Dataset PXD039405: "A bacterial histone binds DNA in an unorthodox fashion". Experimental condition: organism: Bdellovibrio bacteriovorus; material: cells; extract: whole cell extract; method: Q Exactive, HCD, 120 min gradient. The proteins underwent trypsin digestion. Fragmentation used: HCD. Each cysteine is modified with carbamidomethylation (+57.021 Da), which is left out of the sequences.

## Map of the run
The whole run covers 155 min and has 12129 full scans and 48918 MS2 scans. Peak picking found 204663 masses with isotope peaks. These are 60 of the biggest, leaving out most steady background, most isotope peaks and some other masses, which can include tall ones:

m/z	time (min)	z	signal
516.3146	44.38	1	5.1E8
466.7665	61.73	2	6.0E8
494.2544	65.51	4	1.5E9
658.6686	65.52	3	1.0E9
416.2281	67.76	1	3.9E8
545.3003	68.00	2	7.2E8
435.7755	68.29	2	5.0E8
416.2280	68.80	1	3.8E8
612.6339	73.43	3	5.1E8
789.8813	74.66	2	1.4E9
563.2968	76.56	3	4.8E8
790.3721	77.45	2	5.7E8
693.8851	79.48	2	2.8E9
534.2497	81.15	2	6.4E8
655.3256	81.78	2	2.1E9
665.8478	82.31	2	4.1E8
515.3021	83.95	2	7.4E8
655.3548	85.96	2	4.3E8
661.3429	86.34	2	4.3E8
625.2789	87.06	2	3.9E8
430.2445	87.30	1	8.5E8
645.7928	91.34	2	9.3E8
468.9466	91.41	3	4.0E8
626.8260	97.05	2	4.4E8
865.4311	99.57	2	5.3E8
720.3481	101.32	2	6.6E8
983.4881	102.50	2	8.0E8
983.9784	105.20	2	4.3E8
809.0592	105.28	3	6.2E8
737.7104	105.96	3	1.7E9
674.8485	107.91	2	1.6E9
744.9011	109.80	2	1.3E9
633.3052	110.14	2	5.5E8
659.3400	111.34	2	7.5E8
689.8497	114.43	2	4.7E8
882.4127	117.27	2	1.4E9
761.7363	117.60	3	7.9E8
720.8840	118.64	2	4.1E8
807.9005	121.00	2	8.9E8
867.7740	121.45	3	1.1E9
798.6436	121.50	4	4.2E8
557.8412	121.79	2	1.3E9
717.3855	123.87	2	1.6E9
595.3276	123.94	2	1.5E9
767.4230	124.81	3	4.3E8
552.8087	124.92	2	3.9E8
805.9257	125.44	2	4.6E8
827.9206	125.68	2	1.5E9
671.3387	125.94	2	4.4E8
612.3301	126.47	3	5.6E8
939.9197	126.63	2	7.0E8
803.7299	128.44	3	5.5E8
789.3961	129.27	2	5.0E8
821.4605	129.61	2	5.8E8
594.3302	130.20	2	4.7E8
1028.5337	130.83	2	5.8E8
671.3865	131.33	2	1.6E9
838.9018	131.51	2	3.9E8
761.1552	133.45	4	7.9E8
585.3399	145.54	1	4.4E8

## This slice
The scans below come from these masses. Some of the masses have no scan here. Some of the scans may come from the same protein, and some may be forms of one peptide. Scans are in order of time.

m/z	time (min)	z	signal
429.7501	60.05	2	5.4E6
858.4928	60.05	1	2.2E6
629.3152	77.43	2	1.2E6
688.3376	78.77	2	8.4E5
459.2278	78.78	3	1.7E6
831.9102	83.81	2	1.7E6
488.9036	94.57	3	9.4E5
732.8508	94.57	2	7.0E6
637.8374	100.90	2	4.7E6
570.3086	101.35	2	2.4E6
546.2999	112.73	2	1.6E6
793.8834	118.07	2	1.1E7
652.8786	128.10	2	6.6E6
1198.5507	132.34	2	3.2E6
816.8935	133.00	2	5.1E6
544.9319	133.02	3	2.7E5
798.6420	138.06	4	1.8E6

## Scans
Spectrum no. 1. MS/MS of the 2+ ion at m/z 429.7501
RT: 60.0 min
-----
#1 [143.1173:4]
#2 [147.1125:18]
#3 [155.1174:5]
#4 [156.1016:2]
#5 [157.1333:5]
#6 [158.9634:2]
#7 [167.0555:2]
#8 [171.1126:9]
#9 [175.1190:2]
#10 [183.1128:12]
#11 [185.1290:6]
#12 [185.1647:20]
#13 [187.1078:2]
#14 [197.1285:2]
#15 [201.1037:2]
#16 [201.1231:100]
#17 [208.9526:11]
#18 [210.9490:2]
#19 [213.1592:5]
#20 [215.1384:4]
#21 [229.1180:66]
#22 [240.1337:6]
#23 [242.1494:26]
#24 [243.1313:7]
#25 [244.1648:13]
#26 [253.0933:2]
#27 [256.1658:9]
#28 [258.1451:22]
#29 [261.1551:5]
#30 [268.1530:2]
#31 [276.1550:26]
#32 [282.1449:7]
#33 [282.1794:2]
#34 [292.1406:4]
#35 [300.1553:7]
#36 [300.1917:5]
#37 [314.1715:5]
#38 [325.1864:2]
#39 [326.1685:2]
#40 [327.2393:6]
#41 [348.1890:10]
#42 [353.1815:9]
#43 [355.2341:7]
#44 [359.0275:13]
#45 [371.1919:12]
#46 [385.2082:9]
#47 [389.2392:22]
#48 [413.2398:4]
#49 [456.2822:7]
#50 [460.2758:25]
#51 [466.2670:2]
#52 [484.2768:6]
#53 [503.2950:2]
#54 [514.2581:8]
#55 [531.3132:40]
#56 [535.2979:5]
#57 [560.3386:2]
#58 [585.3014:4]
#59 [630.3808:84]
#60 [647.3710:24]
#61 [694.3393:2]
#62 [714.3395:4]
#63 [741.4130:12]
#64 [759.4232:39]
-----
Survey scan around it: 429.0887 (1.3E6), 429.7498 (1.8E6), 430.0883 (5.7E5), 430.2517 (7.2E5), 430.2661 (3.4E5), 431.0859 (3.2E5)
Annotation: 147.1125 y1, 276.1550 y2, 389.2392 y3, 460.2758 y4, 531.3132 y5, 630.3808 y6, 759.4232 y7, 229.1180 b2, 258.1451 y2-H2O, 741.4130 y7-H2O, 201.1231 a2, 300.1917 a3, 143.1173 internal VA-CO, 157.1333 internal AL-CO, 171.1126 internal VA, 185.1290 internal AL, 215.1384 internal LE-CO, 242.1494 internal VAA, 243.1313 internal LE, 256.1658 internal AAL, 282.1449 internal EVA-H2O, 300.1553 internal EVA, 314.1715 internal ALE, 355.2341 internal VAAL, 371.1919 internal EVAA, 385.2082 internal AALE
Sequence: VEVAALEK (99%)
Source protein: Flagellar assembly protein FliH (fliH, Q6MHY2)

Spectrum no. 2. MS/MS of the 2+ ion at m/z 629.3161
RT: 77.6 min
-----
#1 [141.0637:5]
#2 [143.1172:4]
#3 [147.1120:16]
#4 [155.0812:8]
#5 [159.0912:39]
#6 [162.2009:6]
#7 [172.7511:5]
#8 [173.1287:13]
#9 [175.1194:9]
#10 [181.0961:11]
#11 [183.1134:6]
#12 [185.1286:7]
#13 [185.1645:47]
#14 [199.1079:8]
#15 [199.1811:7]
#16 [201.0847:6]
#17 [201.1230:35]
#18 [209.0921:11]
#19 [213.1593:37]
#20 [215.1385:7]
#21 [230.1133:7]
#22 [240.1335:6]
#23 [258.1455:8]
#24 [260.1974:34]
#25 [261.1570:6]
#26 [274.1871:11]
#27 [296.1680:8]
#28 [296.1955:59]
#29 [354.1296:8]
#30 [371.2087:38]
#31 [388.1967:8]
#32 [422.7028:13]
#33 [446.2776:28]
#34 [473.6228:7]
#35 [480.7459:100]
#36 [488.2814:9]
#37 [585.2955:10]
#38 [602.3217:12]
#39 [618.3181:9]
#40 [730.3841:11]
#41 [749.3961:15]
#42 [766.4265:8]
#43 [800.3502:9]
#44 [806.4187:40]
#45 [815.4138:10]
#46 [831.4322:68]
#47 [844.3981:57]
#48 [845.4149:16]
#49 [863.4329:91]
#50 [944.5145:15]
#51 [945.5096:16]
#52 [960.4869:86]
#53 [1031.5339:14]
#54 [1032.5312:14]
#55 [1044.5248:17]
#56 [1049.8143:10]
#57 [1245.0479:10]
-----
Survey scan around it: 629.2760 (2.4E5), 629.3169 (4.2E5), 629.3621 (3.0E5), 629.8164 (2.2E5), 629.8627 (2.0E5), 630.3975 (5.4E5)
Annotation: 175.1194 y1, 749.3961 y6, 806.4187 y7, 863.4329 y8, 960.4869 y9, 480.7459 y9++, 1031.5339 y10, 845.4149 y8-H2O, 209.0921 b2-H2O, 199.1079 a2, 1032.5312 y10 iso1
Sequence: EPAPGGGFELQR (99%)
Source protein: Zinc ribbon domain-containing protein (Bd3217, Q6MIE4)

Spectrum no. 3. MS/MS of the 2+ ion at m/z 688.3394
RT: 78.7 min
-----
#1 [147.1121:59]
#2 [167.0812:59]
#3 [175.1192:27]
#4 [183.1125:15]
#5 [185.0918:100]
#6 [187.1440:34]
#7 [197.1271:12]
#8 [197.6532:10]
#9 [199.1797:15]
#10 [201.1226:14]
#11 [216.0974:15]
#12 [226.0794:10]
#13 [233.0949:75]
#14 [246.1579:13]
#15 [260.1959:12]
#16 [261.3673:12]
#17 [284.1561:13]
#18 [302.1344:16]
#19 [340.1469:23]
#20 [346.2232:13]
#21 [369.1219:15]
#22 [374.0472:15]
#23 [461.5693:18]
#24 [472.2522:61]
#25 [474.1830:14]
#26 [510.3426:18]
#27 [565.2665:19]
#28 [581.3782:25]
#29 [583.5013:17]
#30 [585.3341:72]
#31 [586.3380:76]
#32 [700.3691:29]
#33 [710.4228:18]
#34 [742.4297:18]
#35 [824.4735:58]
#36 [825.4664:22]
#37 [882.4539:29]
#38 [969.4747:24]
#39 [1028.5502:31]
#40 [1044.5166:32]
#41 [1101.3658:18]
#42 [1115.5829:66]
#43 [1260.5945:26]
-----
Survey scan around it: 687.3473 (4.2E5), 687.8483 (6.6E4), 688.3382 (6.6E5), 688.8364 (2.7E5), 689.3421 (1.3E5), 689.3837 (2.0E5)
Annotation: 147.1121 y1, 260.1959 y2, 510.3426 y4, 581.3782 y5, 710.4228 y6, 824.4735 y7, 1028.5502 y9, 1115.5829 y10, 233.0949 a2
Sequence: EMSGFNEAHLLK (99%)
Source protein: Flagellar assembly protein FliH (fliH, Q6MHY2)

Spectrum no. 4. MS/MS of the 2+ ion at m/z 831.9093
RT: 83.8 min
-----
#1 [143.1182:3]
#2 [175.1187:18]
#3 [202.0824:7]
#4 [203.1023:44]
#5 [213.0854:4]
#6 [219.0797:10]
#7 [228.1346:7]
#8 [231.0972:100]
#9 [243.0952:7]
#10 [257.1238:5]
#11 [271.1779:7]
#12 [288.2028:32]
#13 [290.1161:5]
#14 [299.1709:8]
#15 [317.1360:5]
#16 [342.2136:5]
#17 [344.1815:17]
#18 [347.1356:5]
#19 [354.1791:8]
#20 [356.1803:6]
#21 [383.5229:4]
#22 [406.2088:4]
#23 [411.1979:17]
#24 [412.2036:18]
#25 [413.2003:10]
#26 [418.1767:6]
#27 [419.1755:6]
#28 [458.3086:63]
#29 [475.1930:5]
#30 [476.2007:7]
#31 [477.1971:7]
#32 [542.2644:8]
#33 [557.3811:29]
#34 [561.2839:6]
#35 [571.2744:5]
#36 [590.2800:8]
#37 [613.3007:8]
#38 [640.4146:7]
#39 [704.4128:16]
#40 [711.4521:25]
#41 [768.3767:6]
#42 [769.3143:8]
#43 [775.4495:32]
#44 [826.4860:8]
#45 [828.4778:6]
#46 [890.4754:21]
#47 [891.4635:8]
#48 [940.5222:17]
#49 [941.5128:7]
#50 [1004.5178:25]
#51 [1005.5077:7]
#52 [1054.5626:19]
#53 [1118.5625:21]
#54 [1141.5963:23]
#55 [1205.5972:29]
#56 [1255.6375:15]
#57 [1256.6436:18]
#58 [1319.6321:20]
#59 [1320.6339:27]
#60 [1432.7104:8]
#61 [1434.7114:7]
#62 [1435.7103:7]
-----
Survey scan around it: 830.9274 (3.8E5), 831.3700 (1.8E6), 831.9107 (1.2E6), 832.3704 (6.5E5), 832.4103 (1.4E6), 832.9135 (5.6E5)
Annotation: 175.1187 y1, 288.2028 y2, 458.3086 y4, 557.3811 y5, 704.4128 y6, 775.4495 y7, 890.4754 y8, 1004.5178 y9, 1118.5625 y10, 1205.5972 y11, 1319.6321 y12, 1432.7104 y13, 231.0972 b2, 344.1815 b3, 271.1779 y2-NH3, 640.4146 y6-CH4SO, 711.4521 y7-CH4SO, 940.5222 y9-CH4SO, 1054.5626 y10-CH4SO, 1141.5963 y11-CH4SO, 1255.6375 y12-CH4SO, 213.0854 b2-H2O, 203.1023 a2, 202.0824 internal NS, 219.0797 internal AM[+15.9949], 228.1346 internal LN, 1256.6436 y12-CH4SO iso1, 1320.6339 y12 iso1
Sequence: TELNSNNDAM[+15.9949]VGILR (99%)
Source protein: Flagellar assembly protein FliH (fliH, Q6MHY2)

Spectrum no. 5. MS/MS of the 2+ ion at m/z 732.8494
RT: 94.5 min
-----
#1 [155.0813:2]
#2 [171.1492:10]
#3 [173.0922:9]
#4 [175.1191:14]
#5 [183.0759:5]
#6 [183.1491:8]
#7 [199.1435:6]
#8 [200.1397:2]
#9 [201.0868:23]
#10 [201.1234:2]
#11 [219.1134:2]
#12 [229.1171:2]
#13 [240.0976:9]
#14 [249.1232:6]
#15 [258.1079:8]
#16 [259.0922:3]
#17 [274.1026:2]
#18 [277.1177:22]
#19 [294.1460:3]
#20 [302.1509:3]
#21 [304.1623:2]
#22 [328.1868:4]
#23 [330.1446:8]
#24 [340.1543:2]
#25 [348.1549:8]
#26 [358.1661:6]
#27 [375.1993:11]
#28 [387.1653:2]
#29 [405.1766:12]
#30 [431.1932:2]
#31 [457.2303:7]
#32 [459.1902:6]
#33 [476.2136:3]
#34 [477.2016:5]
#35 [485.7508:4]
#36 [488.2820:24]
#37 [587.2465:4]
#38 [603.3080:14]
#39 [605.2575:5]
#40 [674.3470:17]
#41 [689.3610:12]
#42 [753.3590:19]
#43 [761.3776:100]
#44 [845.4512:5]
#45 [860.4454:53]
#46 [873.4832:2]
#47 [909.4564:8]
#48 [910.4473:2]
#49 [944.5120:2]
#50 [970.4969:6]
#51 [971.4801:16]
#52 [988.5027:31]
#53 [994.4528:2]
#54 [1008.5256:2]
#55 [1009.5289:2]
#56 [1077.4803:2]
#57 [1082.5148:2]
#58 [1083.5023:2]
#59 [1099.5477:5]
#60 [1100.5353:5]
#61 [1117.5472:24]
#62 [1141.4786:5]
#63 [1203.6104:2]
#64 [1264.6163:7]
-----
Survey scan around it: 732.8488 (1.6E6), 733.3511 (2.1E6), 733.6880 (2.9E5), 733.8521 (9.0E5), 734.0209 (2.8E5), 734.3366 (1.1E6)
Annotation: 175.1191 y1, 304.1623 y2, 375.1993 y3, 488.2820 y4, 603.3080 y5, 674.3470 y6, 761.3776 y7, 860.4454 y8, 988.5027 y9, 1117.5472 y10, 1264.6163 y11, 201.0868 b2, 348.1549 b3, 477.2016 b4, 605.2575 b5, 970.4969 y9-H2O, 971.4801 y9-NH3, 485.7508 y9-H2O++, 183.0759 b2-H2O, 330.1446 b3-H2O, 459.1902 b4-H2O, 587.2465 b5-H2O, 173.0922 a2, 201.1234 internal DI-CO, 219.1134 internal AF, 229.1171 internal DI, 240.0976 internal EQ-H2O, 249.1232 internal FE-CO, 258.1079 internal EQ, 274.1026 internal SAD, 277.1177 internal FE, 387.1653 internal FEQ-H2O, 405.1766 internal FEQ, 476.2136 internal AFEQ
Sequence: EAFEQVSADIAER (99%)
Source protein: Flagellar assembly protein FliH (fliH, Q6MHY2)

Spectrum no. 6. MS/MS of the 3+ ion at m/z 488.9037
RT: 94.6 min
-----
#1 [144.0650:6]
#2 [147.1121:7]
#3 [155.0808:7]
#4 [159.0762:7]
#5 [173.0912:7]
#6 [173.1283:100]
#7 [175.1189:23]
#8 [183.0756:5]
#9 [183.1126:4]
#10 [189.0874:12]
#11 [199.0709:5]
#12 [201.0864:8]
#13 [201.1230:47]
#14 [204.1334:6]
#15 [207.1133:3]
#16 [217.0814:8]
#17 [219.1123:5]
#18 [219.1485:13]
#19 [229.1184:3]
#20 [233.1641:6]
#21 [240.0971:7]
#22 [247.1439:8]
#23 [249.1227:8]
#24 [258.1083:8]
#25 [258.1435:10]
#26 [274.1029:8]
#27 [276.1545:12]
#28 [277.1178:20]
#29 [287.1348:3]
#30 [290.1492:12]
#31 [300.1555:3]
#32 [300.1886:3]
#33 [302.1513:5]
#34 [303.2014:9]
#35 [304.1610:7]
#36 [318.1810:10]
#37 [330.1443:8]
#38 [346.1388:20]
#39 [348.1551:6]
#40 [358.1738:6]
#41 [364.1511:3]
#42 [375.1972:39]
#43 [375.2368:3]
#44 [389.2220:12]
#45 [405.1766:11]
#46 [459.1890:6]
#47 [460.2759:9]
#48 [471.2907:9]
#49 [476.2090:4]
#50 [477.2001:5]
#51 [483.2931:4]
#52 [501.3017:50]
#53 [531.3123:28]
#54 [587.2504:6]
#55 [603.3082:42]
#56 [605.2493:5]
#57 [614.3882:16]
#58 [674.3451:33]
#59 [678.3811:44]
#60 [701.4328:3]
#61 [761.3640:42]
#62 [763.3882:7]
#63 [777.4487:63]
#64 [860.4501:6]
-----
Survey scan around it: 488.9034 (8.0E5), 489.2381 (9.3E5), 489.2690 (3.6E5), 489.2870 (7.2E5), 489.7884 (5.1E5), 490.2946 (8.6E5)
Same neutral mass as scan 5, at another charge and at about the same time. Shared peaks include scan 5's b4, b5, y1, y2, y3, y5, y6 and y8.
Annotation: 175.1189 y1, 304.1610 y2, 375.1972 y3, 603.3082 y5, 674.3451 y6, 860.4501 y8, 201.0864 b2, 348.1551 b3, 477.2001 b4, 605.2493 b5, 287.1348 y2-NH3, 358.1738 y3-NH3, 183.0756 b2-H2O, 330.1443 b3-H2O, 459.1890 b4-H2O, 587.2504 b5-H2O, 173.0912 a2, 258.1435 internal VSA, 274.1029 internal SAD, 300.1555 internal ADI, 405.1766 internal FEQ, 476.2090 internal AFEQ
Sequence: EAFEQVSADIAER (99%)
Source protein: Flagellar assembly protein FliH (fliH, Q6MHY2)
Apparently also in the isolation window: DTFIPTVGK [z=2] - 147.1121 y1, 204.1334 y2, 217.0814 b2, 303.2014 y3, 364.1511 b3, 501.3017 y5, 614.3882 y6

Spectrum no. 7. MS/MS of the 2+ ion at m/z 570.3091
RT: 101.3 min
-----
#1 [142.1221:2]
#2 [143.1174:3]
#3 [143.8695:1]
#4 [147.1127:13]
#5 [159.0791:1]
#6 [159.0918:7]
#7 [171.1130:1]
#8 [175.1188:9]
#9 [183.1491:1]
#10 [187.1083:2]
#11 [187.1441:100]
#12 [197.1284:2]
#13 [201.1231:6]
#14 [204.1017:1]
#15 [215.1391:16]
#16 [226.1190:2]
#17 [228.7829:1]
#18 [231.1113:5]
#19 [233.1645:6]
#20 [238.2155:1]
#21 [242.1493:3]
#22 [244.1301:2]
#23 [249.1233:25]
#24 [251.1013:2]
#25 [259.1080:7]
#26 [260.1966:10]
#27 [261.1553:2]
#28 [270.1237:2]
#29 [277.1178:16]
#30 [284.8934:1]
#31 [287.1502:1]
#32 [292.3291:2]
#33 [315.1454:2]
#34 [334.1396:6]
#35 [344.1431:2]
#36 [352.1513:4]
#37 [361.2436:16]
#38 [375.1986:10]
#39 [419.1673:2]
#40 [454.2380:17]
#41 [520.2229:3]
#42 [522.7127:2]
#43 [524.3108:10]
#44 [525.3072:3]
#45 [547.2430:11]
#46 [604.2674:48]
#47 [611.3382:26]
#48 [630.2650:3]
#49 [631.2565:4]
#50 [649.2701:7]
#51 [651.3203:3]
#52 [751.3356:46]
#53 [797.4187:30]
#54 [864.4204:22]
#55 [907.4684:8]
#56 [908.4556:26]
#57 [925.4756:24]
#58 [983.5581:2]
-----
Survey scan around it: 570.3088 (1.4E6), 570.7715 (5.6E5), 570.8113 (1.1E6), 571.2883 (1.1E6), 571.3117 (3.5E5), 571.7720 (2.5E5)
Annotation: 147.1127 y1, 260.1966 y2, 361.2436 y3, 524.3108 y4, 611.3382 y5, 797.4187 y6, 925.4756 y7, 215.1391 b2, 907.4684 y7-H2O, 908.4556 y7-NH3, 454.2380 y7-H2O++, 197.1284 b2-H2O, 187.1441 a2, 242.1493 internal LQ, 251.1013 internal SY, 287.1502 internal QW-CO, 315.1454 internal QW, 334.1396 internal SYT-H2O, 352.1513 internal SYT, 159.0918 imm(W)
Sequence: TLQWSYTLK (99%)
Source protein: Zinc ribbon domain-containing protein (Bd3217, Q6MIE4)

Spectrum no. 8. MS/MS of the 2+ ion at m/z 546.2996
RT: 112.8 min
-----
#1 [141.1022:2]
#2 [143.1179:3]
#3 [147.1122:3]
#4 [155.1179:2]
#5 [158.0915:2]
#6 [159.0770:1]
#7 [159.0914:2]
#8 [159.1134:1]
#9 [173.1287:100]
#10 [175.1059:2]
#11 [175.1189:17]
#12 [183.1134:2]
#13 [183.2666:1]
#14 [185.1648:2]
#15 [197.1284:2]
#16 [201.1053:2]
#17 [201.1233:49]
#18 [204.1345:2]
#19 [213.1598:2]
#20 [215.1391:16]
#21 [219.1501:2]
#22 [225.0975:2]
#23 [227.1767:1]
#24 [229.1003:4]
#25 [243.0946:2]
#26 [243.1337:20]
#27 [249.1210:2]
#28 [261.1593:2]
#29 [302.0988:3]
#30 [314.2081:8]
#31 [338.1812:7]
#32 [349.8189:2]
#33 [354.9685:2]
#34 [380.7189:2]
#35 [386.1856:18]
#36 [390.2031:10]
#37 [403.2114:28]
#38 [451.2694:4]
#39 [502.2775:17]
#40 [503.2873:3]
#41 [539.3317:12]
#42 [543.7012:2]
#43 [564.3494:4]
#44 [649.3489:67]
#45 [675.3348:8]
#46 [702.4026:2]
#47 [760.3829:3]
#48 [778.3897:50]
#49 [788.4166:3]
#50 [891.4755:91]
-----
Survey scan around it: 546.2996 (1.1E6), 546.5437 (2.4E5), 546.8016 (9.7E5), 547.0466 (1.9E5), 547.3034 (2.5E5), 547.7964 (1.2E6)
Annotation: 175.1189 y1, 403.2114 y3, 502.2775 y4, 649.3489 y5, 778.3897 y6, 891.4755 y7, 201.1233 b2, 314.2081 b3, 158.0915 y1-NH3, 386.1856 y3-NH3, 243.1337 y4-NH3++, 760.3829 y6-H2O, 183.1134 b2-H2O, 173.1287 a2, 185.1648 internal VL-CO, 197.1284 internal VP, 201.1053 internal PM-CO, 213.1598 internal VL, 229.1003 internal PM, 390.2031 internal LEF
Sequence: TVLEFVPMR (99%)
Source protein: Flagellar assembly protein FliH (fliH, Q6MHY2)
Apparently also in the isolation window: SHILISSLLGEDLNK [z=3] - 147.1122 y1, 225.0975 b2, 338.1812 b3, 451.2694 b4, 564.3494 b5, 675.3348 y6, 788.4166 y7

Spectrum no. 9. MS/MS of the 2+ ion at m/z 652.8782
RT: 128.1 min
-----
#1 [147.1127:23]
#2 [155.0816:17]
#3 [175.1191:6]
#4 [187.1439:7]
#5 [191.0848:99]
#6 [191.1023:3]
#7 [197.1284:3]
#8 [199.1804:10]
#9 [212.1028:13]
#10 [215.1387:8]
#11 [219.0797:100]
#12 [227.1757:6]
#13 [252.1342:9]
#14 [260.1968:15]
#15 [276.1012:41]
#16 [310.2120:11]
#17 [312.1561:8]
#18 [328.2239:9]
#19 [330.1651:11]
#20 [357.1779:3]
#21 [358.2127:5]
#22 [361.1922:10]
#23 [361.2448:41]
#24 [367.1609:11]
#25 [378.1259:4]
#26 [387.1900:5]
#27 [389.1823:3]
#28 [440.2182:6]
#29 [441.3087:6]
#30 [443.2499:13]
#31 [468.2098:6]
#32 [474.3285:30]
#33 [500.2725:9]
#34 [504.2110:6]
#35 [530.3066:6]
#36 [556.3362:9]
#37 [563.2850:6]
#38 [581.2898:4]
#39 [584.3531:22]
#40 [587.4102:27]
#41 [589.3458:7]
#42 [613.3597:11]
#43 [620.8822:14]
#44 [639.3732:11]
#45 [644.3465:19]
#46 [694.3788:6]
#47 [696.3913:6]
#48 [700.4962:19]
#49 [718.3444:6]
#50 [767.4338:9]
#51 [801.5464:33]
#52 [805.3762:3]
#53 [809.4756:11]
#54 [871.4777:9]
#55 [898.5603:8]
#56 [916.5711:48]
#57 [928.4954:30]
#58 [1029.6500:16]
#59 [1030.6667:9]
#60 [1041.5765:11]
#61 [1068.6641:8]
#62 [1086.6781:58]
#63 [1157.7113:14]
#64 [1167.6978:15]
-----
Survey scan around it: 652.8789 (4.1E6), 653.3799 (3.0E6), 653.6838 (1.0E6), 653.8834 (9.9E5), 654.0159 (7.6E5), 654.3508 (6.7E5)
Annotation: 147.1127 y1, 260.1968 y2, 361.2448 y3, 474.3285 y4, 587.4102 y5, 700.4962 y6, 801.5464 y7, 916.5711 y8, 1029.6500 y9, 1086.6781 y10, 1157.7113 y11, 219.0797 b2, 276.1012 b3, 389.1823 b4, 504.2110 b5, 718.3444 b7, 898.5603 y8-H2O, 1068.6641 y10-H2O, 155.0816 b2-CH4SO, 212.1028 b3-CH4SO, 767.4338 b8-CH4SO, 191.0848 a2, 361.1922 a4, 620.8822 prec-CH4SO++, 187.1439 internal TL-CO, 197.1284 internal TL-H2O, 199.1804 internal LL-CO, 215.1387 internal TL, 227.1757 internal LL, 310.2120 internal TLL-H2O, 312.1561 internal LDT-H2O, 328.2239 internal TLL, 330.1651 internal LDT, 357.1779 internal AGLD, 387.1900 internal GLDT, 441.3087 internal TLLL, 443.2499 internal LDTL
Sequence: M[+15.9949]AGLDTLLLTIK (99%)
Source protein: Flagellar assembly protein FliH (fliH, Q6MHY2)

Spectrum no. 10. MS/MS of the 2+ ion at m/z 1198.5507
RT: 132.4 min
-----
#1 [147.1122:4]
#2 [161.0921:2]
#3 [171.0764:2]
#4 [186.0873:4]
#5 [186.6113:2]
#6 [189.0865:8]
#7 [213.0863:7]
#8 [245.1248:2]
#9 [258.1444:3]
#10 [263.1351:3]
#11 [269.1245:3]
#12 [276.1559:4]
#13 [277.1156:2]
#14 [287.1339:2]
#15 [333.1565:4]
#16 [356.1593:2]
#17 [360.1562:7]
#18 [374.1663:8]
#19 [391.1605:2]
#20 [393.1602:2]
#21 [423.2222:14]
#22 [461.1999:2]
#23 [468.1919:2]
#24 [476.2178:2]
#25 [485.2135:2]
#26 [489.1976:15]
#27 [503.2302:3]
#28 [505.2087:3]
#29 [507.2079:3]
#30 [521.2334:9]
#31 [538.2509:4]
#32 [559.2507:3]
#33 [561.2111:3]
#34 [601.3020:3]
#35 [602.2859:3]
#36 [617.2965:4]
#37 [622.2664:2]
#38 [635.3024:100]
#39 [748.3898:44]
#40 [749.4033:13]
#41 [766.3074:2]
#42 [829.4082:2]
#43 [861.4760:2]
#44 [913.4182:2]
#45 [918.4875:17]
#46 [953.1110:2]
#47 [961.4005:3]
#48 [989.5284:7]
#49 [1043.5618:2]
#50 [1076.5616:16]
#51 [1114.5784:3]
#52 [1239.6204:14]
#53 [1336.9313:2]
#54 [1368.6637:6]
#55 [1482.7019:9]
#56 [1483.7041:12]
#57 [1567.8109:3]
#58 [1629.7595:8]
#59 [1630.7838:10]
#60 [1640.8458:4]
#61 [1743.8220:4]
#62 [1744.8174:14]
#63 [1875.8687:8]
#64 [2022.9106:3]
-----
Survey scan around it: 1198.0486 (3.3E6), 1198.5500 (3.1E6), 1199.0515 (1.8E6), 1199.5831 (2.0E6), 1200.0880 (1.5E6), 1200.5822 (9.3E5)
Annotation: 147.1122 y1, 276.1559 y2, 423.2222 y3, 538.2509 y4, 635.3024 y5, 748.3898 y6, 861.4760 y7, 918.4875 y8, 989.5284 y9, 1076.5616 y10, 1239.6204 y11, 1368.6637 y12, 1482.7019 y13, 1629.7595 y14, 1743.8220 y15, 189.0865 b2, 374.1663 b4, 521.2334 b5, 766.3074 b7, 258.1444 y2-H2O, 617.2965 y5-H2O, 171.0764 b2-H2O, 356.1593 b4-H2O, 503.2302 b5-H2O, 161.0921 a2, 186.0873 internal GQ, 213.0863 internal PD, 269.1245 internal TGQ-H2O, 277.1156 internal FE, 287.1339 internal TGQ, 333.1565 internal GQF, 360.1562 internal PDF, 391.1605 internal FNE, 393.1602 internal FMN, 489.1976 internal PDFE, 1483.7041 y13 iso1, 1744.8174 y15 iso1
Sequence: STGQFMNFNEYSAGILPDFEK via the M+1 peak (80%); alternatively STGQFMNFN[+0.9840]EYSAGILPDFEK (10%); alternatively STGQFMN[+0.9840]FNEYSAGILPDFEK (5%)
Source protein: Zinc ribbon domain-containing protein (Bd3217, Q6MIE4)

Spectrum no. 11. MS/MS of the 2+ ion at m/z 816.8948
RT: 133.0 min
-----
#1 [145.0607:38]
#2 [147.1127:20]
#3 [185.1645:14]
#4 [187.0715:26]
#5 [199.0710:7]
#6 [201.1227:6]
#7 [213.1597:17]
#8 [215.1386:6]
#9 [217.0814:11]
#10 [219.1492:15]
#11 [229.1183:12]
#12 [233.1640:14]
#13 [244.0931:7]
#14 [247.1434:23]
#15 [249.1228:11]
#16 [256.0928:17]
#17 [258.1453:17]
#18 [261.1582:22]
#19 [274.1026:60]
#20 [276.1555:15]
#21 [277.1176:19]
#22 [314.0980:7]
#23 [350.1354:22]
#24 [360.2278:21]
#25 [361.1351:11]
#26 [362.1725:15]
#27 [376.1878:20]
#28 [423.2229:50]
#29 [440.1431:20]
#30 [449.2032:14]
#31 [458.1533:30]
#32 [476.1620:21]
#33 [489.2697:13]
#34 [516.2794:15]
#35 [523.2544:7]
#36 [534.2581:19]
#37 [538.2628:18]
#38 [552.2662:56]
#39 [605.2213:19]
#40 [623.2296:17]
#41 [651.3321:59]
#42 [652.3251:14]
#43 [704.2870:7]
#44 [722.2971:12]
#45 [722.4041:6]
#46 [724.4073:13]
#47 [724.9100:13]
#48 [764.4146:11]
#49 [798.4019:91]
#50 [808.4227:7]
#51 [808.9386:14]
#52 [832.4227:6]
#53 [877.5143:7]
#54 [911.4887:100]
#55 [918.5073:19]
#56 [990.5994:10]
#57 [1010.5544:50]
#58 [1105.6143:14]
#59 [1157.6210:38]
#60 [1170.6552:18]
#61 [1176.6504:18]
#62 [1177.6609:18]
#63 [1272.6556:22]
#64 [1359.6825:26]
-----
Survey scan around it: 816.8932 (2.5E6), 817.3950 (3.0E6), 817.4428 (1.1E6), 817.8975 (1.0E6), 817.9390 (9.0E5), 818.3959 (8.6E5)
Annotation: 147.1127 y1, 276.1555 y2, 423.2229 y3, 552.2662 y4, 651.3321 y5, 798.4019 y6, 911.4887 y7, 1010.5544 y8, 1157.6210 y9, 1272.6556 y10, 1359.6825 y11, 145.0607 b2, 274.1026 b3, 361.1351 b4, 476.1620 b5, 623.2296 b6, 722.2971 b7, 258.1453 y2-H2O, 534.2581 y4-H2O, 256.0928 b3-H2O, 458.1533 b5-H2O, 605.2213 b6-H2O, 704.2870 b7-H2O, 185.1645 internal VI-CO, 187.0715 internal GE, 199.0710 internal ES-H2O, 201.1227 internal VE-CO, 213.1597 internal VI, 217.0814 internal ES, 219.1492 internal FV-CO, 229.1183 internal VE, 233.1640 internal IF-CO, 247.1434 internal FV, 249.1228 internal EF-CO, 261.1582 internal IF, 277.1176 internal EF, 350.1354 internal SDF, 360.2278 internal FVI, 362.1725 internal DFV, 376.1878 internal FVE, 449.2032 internal SDFV, 489.2697 internal IFVE, 523.2544 internal FVEF
Sequence: SGESDFVIFVEFEK (99%)
Source protein: Zinc ribbon domain-containing protein (Bd3217, Q6MIE4)

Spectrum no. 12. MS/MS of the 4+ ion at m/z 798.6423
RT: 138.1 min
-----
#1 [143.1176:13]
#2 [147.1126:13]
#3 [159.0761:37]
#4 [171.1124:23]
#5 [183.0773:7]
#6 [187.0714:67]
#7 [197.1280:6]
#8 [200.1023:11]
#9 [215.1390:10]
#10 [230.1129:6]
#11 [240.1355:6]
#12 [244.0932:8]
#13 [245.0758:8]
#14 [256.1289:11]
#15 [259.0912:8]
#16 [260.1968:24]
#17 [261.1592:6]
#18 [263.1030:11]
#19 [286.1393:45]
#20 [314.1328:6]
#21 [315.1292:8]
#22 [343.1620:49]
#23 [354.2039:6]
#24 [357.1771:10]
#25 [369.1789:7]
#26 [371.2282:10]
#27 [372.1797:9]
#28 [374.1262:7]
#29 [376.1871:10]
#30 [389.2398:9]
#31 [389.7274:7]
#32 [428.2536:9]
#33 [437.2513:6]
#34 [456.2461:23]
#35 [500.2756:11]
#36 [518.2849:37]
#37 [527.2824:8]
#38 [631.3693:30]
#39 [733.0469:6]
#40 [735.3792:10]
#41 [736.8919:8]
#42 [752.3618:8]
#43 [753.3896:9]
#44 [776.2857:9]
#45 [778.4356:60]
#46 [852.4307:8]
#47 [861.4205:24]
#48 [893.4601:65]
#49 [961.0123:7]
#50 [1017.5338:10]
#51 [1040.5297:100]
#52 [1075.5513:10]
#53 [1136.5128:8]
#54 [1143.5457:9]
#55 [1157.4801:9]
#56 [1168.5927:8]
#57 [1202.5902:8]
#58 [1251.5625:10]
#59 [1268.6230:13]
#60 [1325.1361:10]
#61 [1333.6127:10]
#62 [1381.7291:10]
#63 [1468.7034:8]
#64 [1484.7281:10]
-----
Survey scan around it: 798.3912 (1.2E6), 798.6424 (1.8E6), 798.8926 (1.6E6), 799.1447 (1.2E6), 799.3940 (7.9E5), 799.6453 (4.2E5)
Annotation: 147.1126 y1, 260.1968 y2, 389.2398 y3, 518.2849 y4, 631.3693 y5, 778.4356 y6, 389.7274 y6++, 893.4601 y7, 1040.5297 y8, 1168.5927 y9, 1484.7281 y12, 1017.5338 y17++, 1268.6230 y21++, 187.0714 b2, 286.1393 b3, 343.1620 b4, 456.2461 b5, 527.2824 b6, 371.2282 y3-H2O, 500.2756 y4-H2O, 1202.5902 y20-NH3++, 752.3618 b8-H2O, 159.0761 a2, 428.2536 a5, 143.1176 internal AV-CO, 171.1124 internal AV, 197.1280 internal IT-H2O, 200.1023 internal AQ, 215.1390 internal IT, 230.1129 internal QT, 244.0932 internal QD, 245.0758 internal DE, 259.0912 internal EE, 261.1592 internal FL, 263.1030 internal FD, 315.1292 internal AQD, 372.1797 internal EEI, 376.1871 internal DFL, 437.2513 internal TVHV
Sequence: DAVGLAQDEEEITVHVSQTQFDFLEELK via the M+1 peak (99%)
Source protein: Flagellar assembly protein FliH (fliH, Q6MHY2)

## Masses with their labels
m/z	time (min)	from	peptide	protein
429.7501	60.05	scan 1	VEVAALEK	fliH
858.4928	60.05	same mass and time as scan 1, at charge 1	VEVAALEK	fliH
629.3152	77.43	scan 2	EPAPGGGFELQR	Zinc ribbon domain-containing protein (Q6MIE4)
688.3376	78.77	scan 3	EMSGFNEAHLLK	fliH
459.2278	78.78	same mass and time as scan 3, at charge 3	EMSGFNEAHLLK	fliH
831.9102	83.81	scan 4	TELNSNNDAM[+15.9949]VGILR	fliH
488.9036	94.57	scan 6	EAFEQVSADIAER	fliH
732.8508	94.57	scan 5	EAFEQVSADIAER	fliH
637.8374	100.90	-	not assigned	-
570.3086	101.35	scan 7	TLQWSYTLK	Zinc ribbon domain-containing protein (Q6MIE4)
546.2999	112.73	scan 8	TVLEFVPMR	fliH
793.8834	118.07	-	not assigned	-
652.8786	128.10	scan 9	M[+15.9949]AGLDTLLLTIK	fliH
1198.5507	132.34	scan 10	STGQFMNFNEYSAGILPDFEK via the M+1 peak (uncertain)	Zinc ribbon domain-containing protein (Q6MIE4)
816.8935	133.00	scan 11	SGESDFVIFVEFEK	Zinc ribbon domain-containing protein (Q6MIE4)
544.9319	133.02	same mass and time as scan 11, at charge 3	SGESDFVIFVEFEK	Zinc ribbon domain-containing protein (Q6MIE4)
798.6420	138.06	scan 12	DAVGLAQDEEEITVHVSQTQFDFLEELK via the M+1 peak	fliH

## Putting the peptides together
- Scans 1, 3, 4, 5, 6, 8, 9 and 12: 7 peptides of Flagellar assembly protein FliH (fliH, Q6MHY2). These scans cover residues 20-28, 74-81, 104-128, 133-144 and 156-198 of its 261 residues.
- Scans 2, 7, 10 and 11: 4 peptides of Zinc ribbon domain-containing protein (Bd3217, Q6MIE4). These scans cover residues 178-198, 221-229, 266-277 and 327-340 of its 342 residues.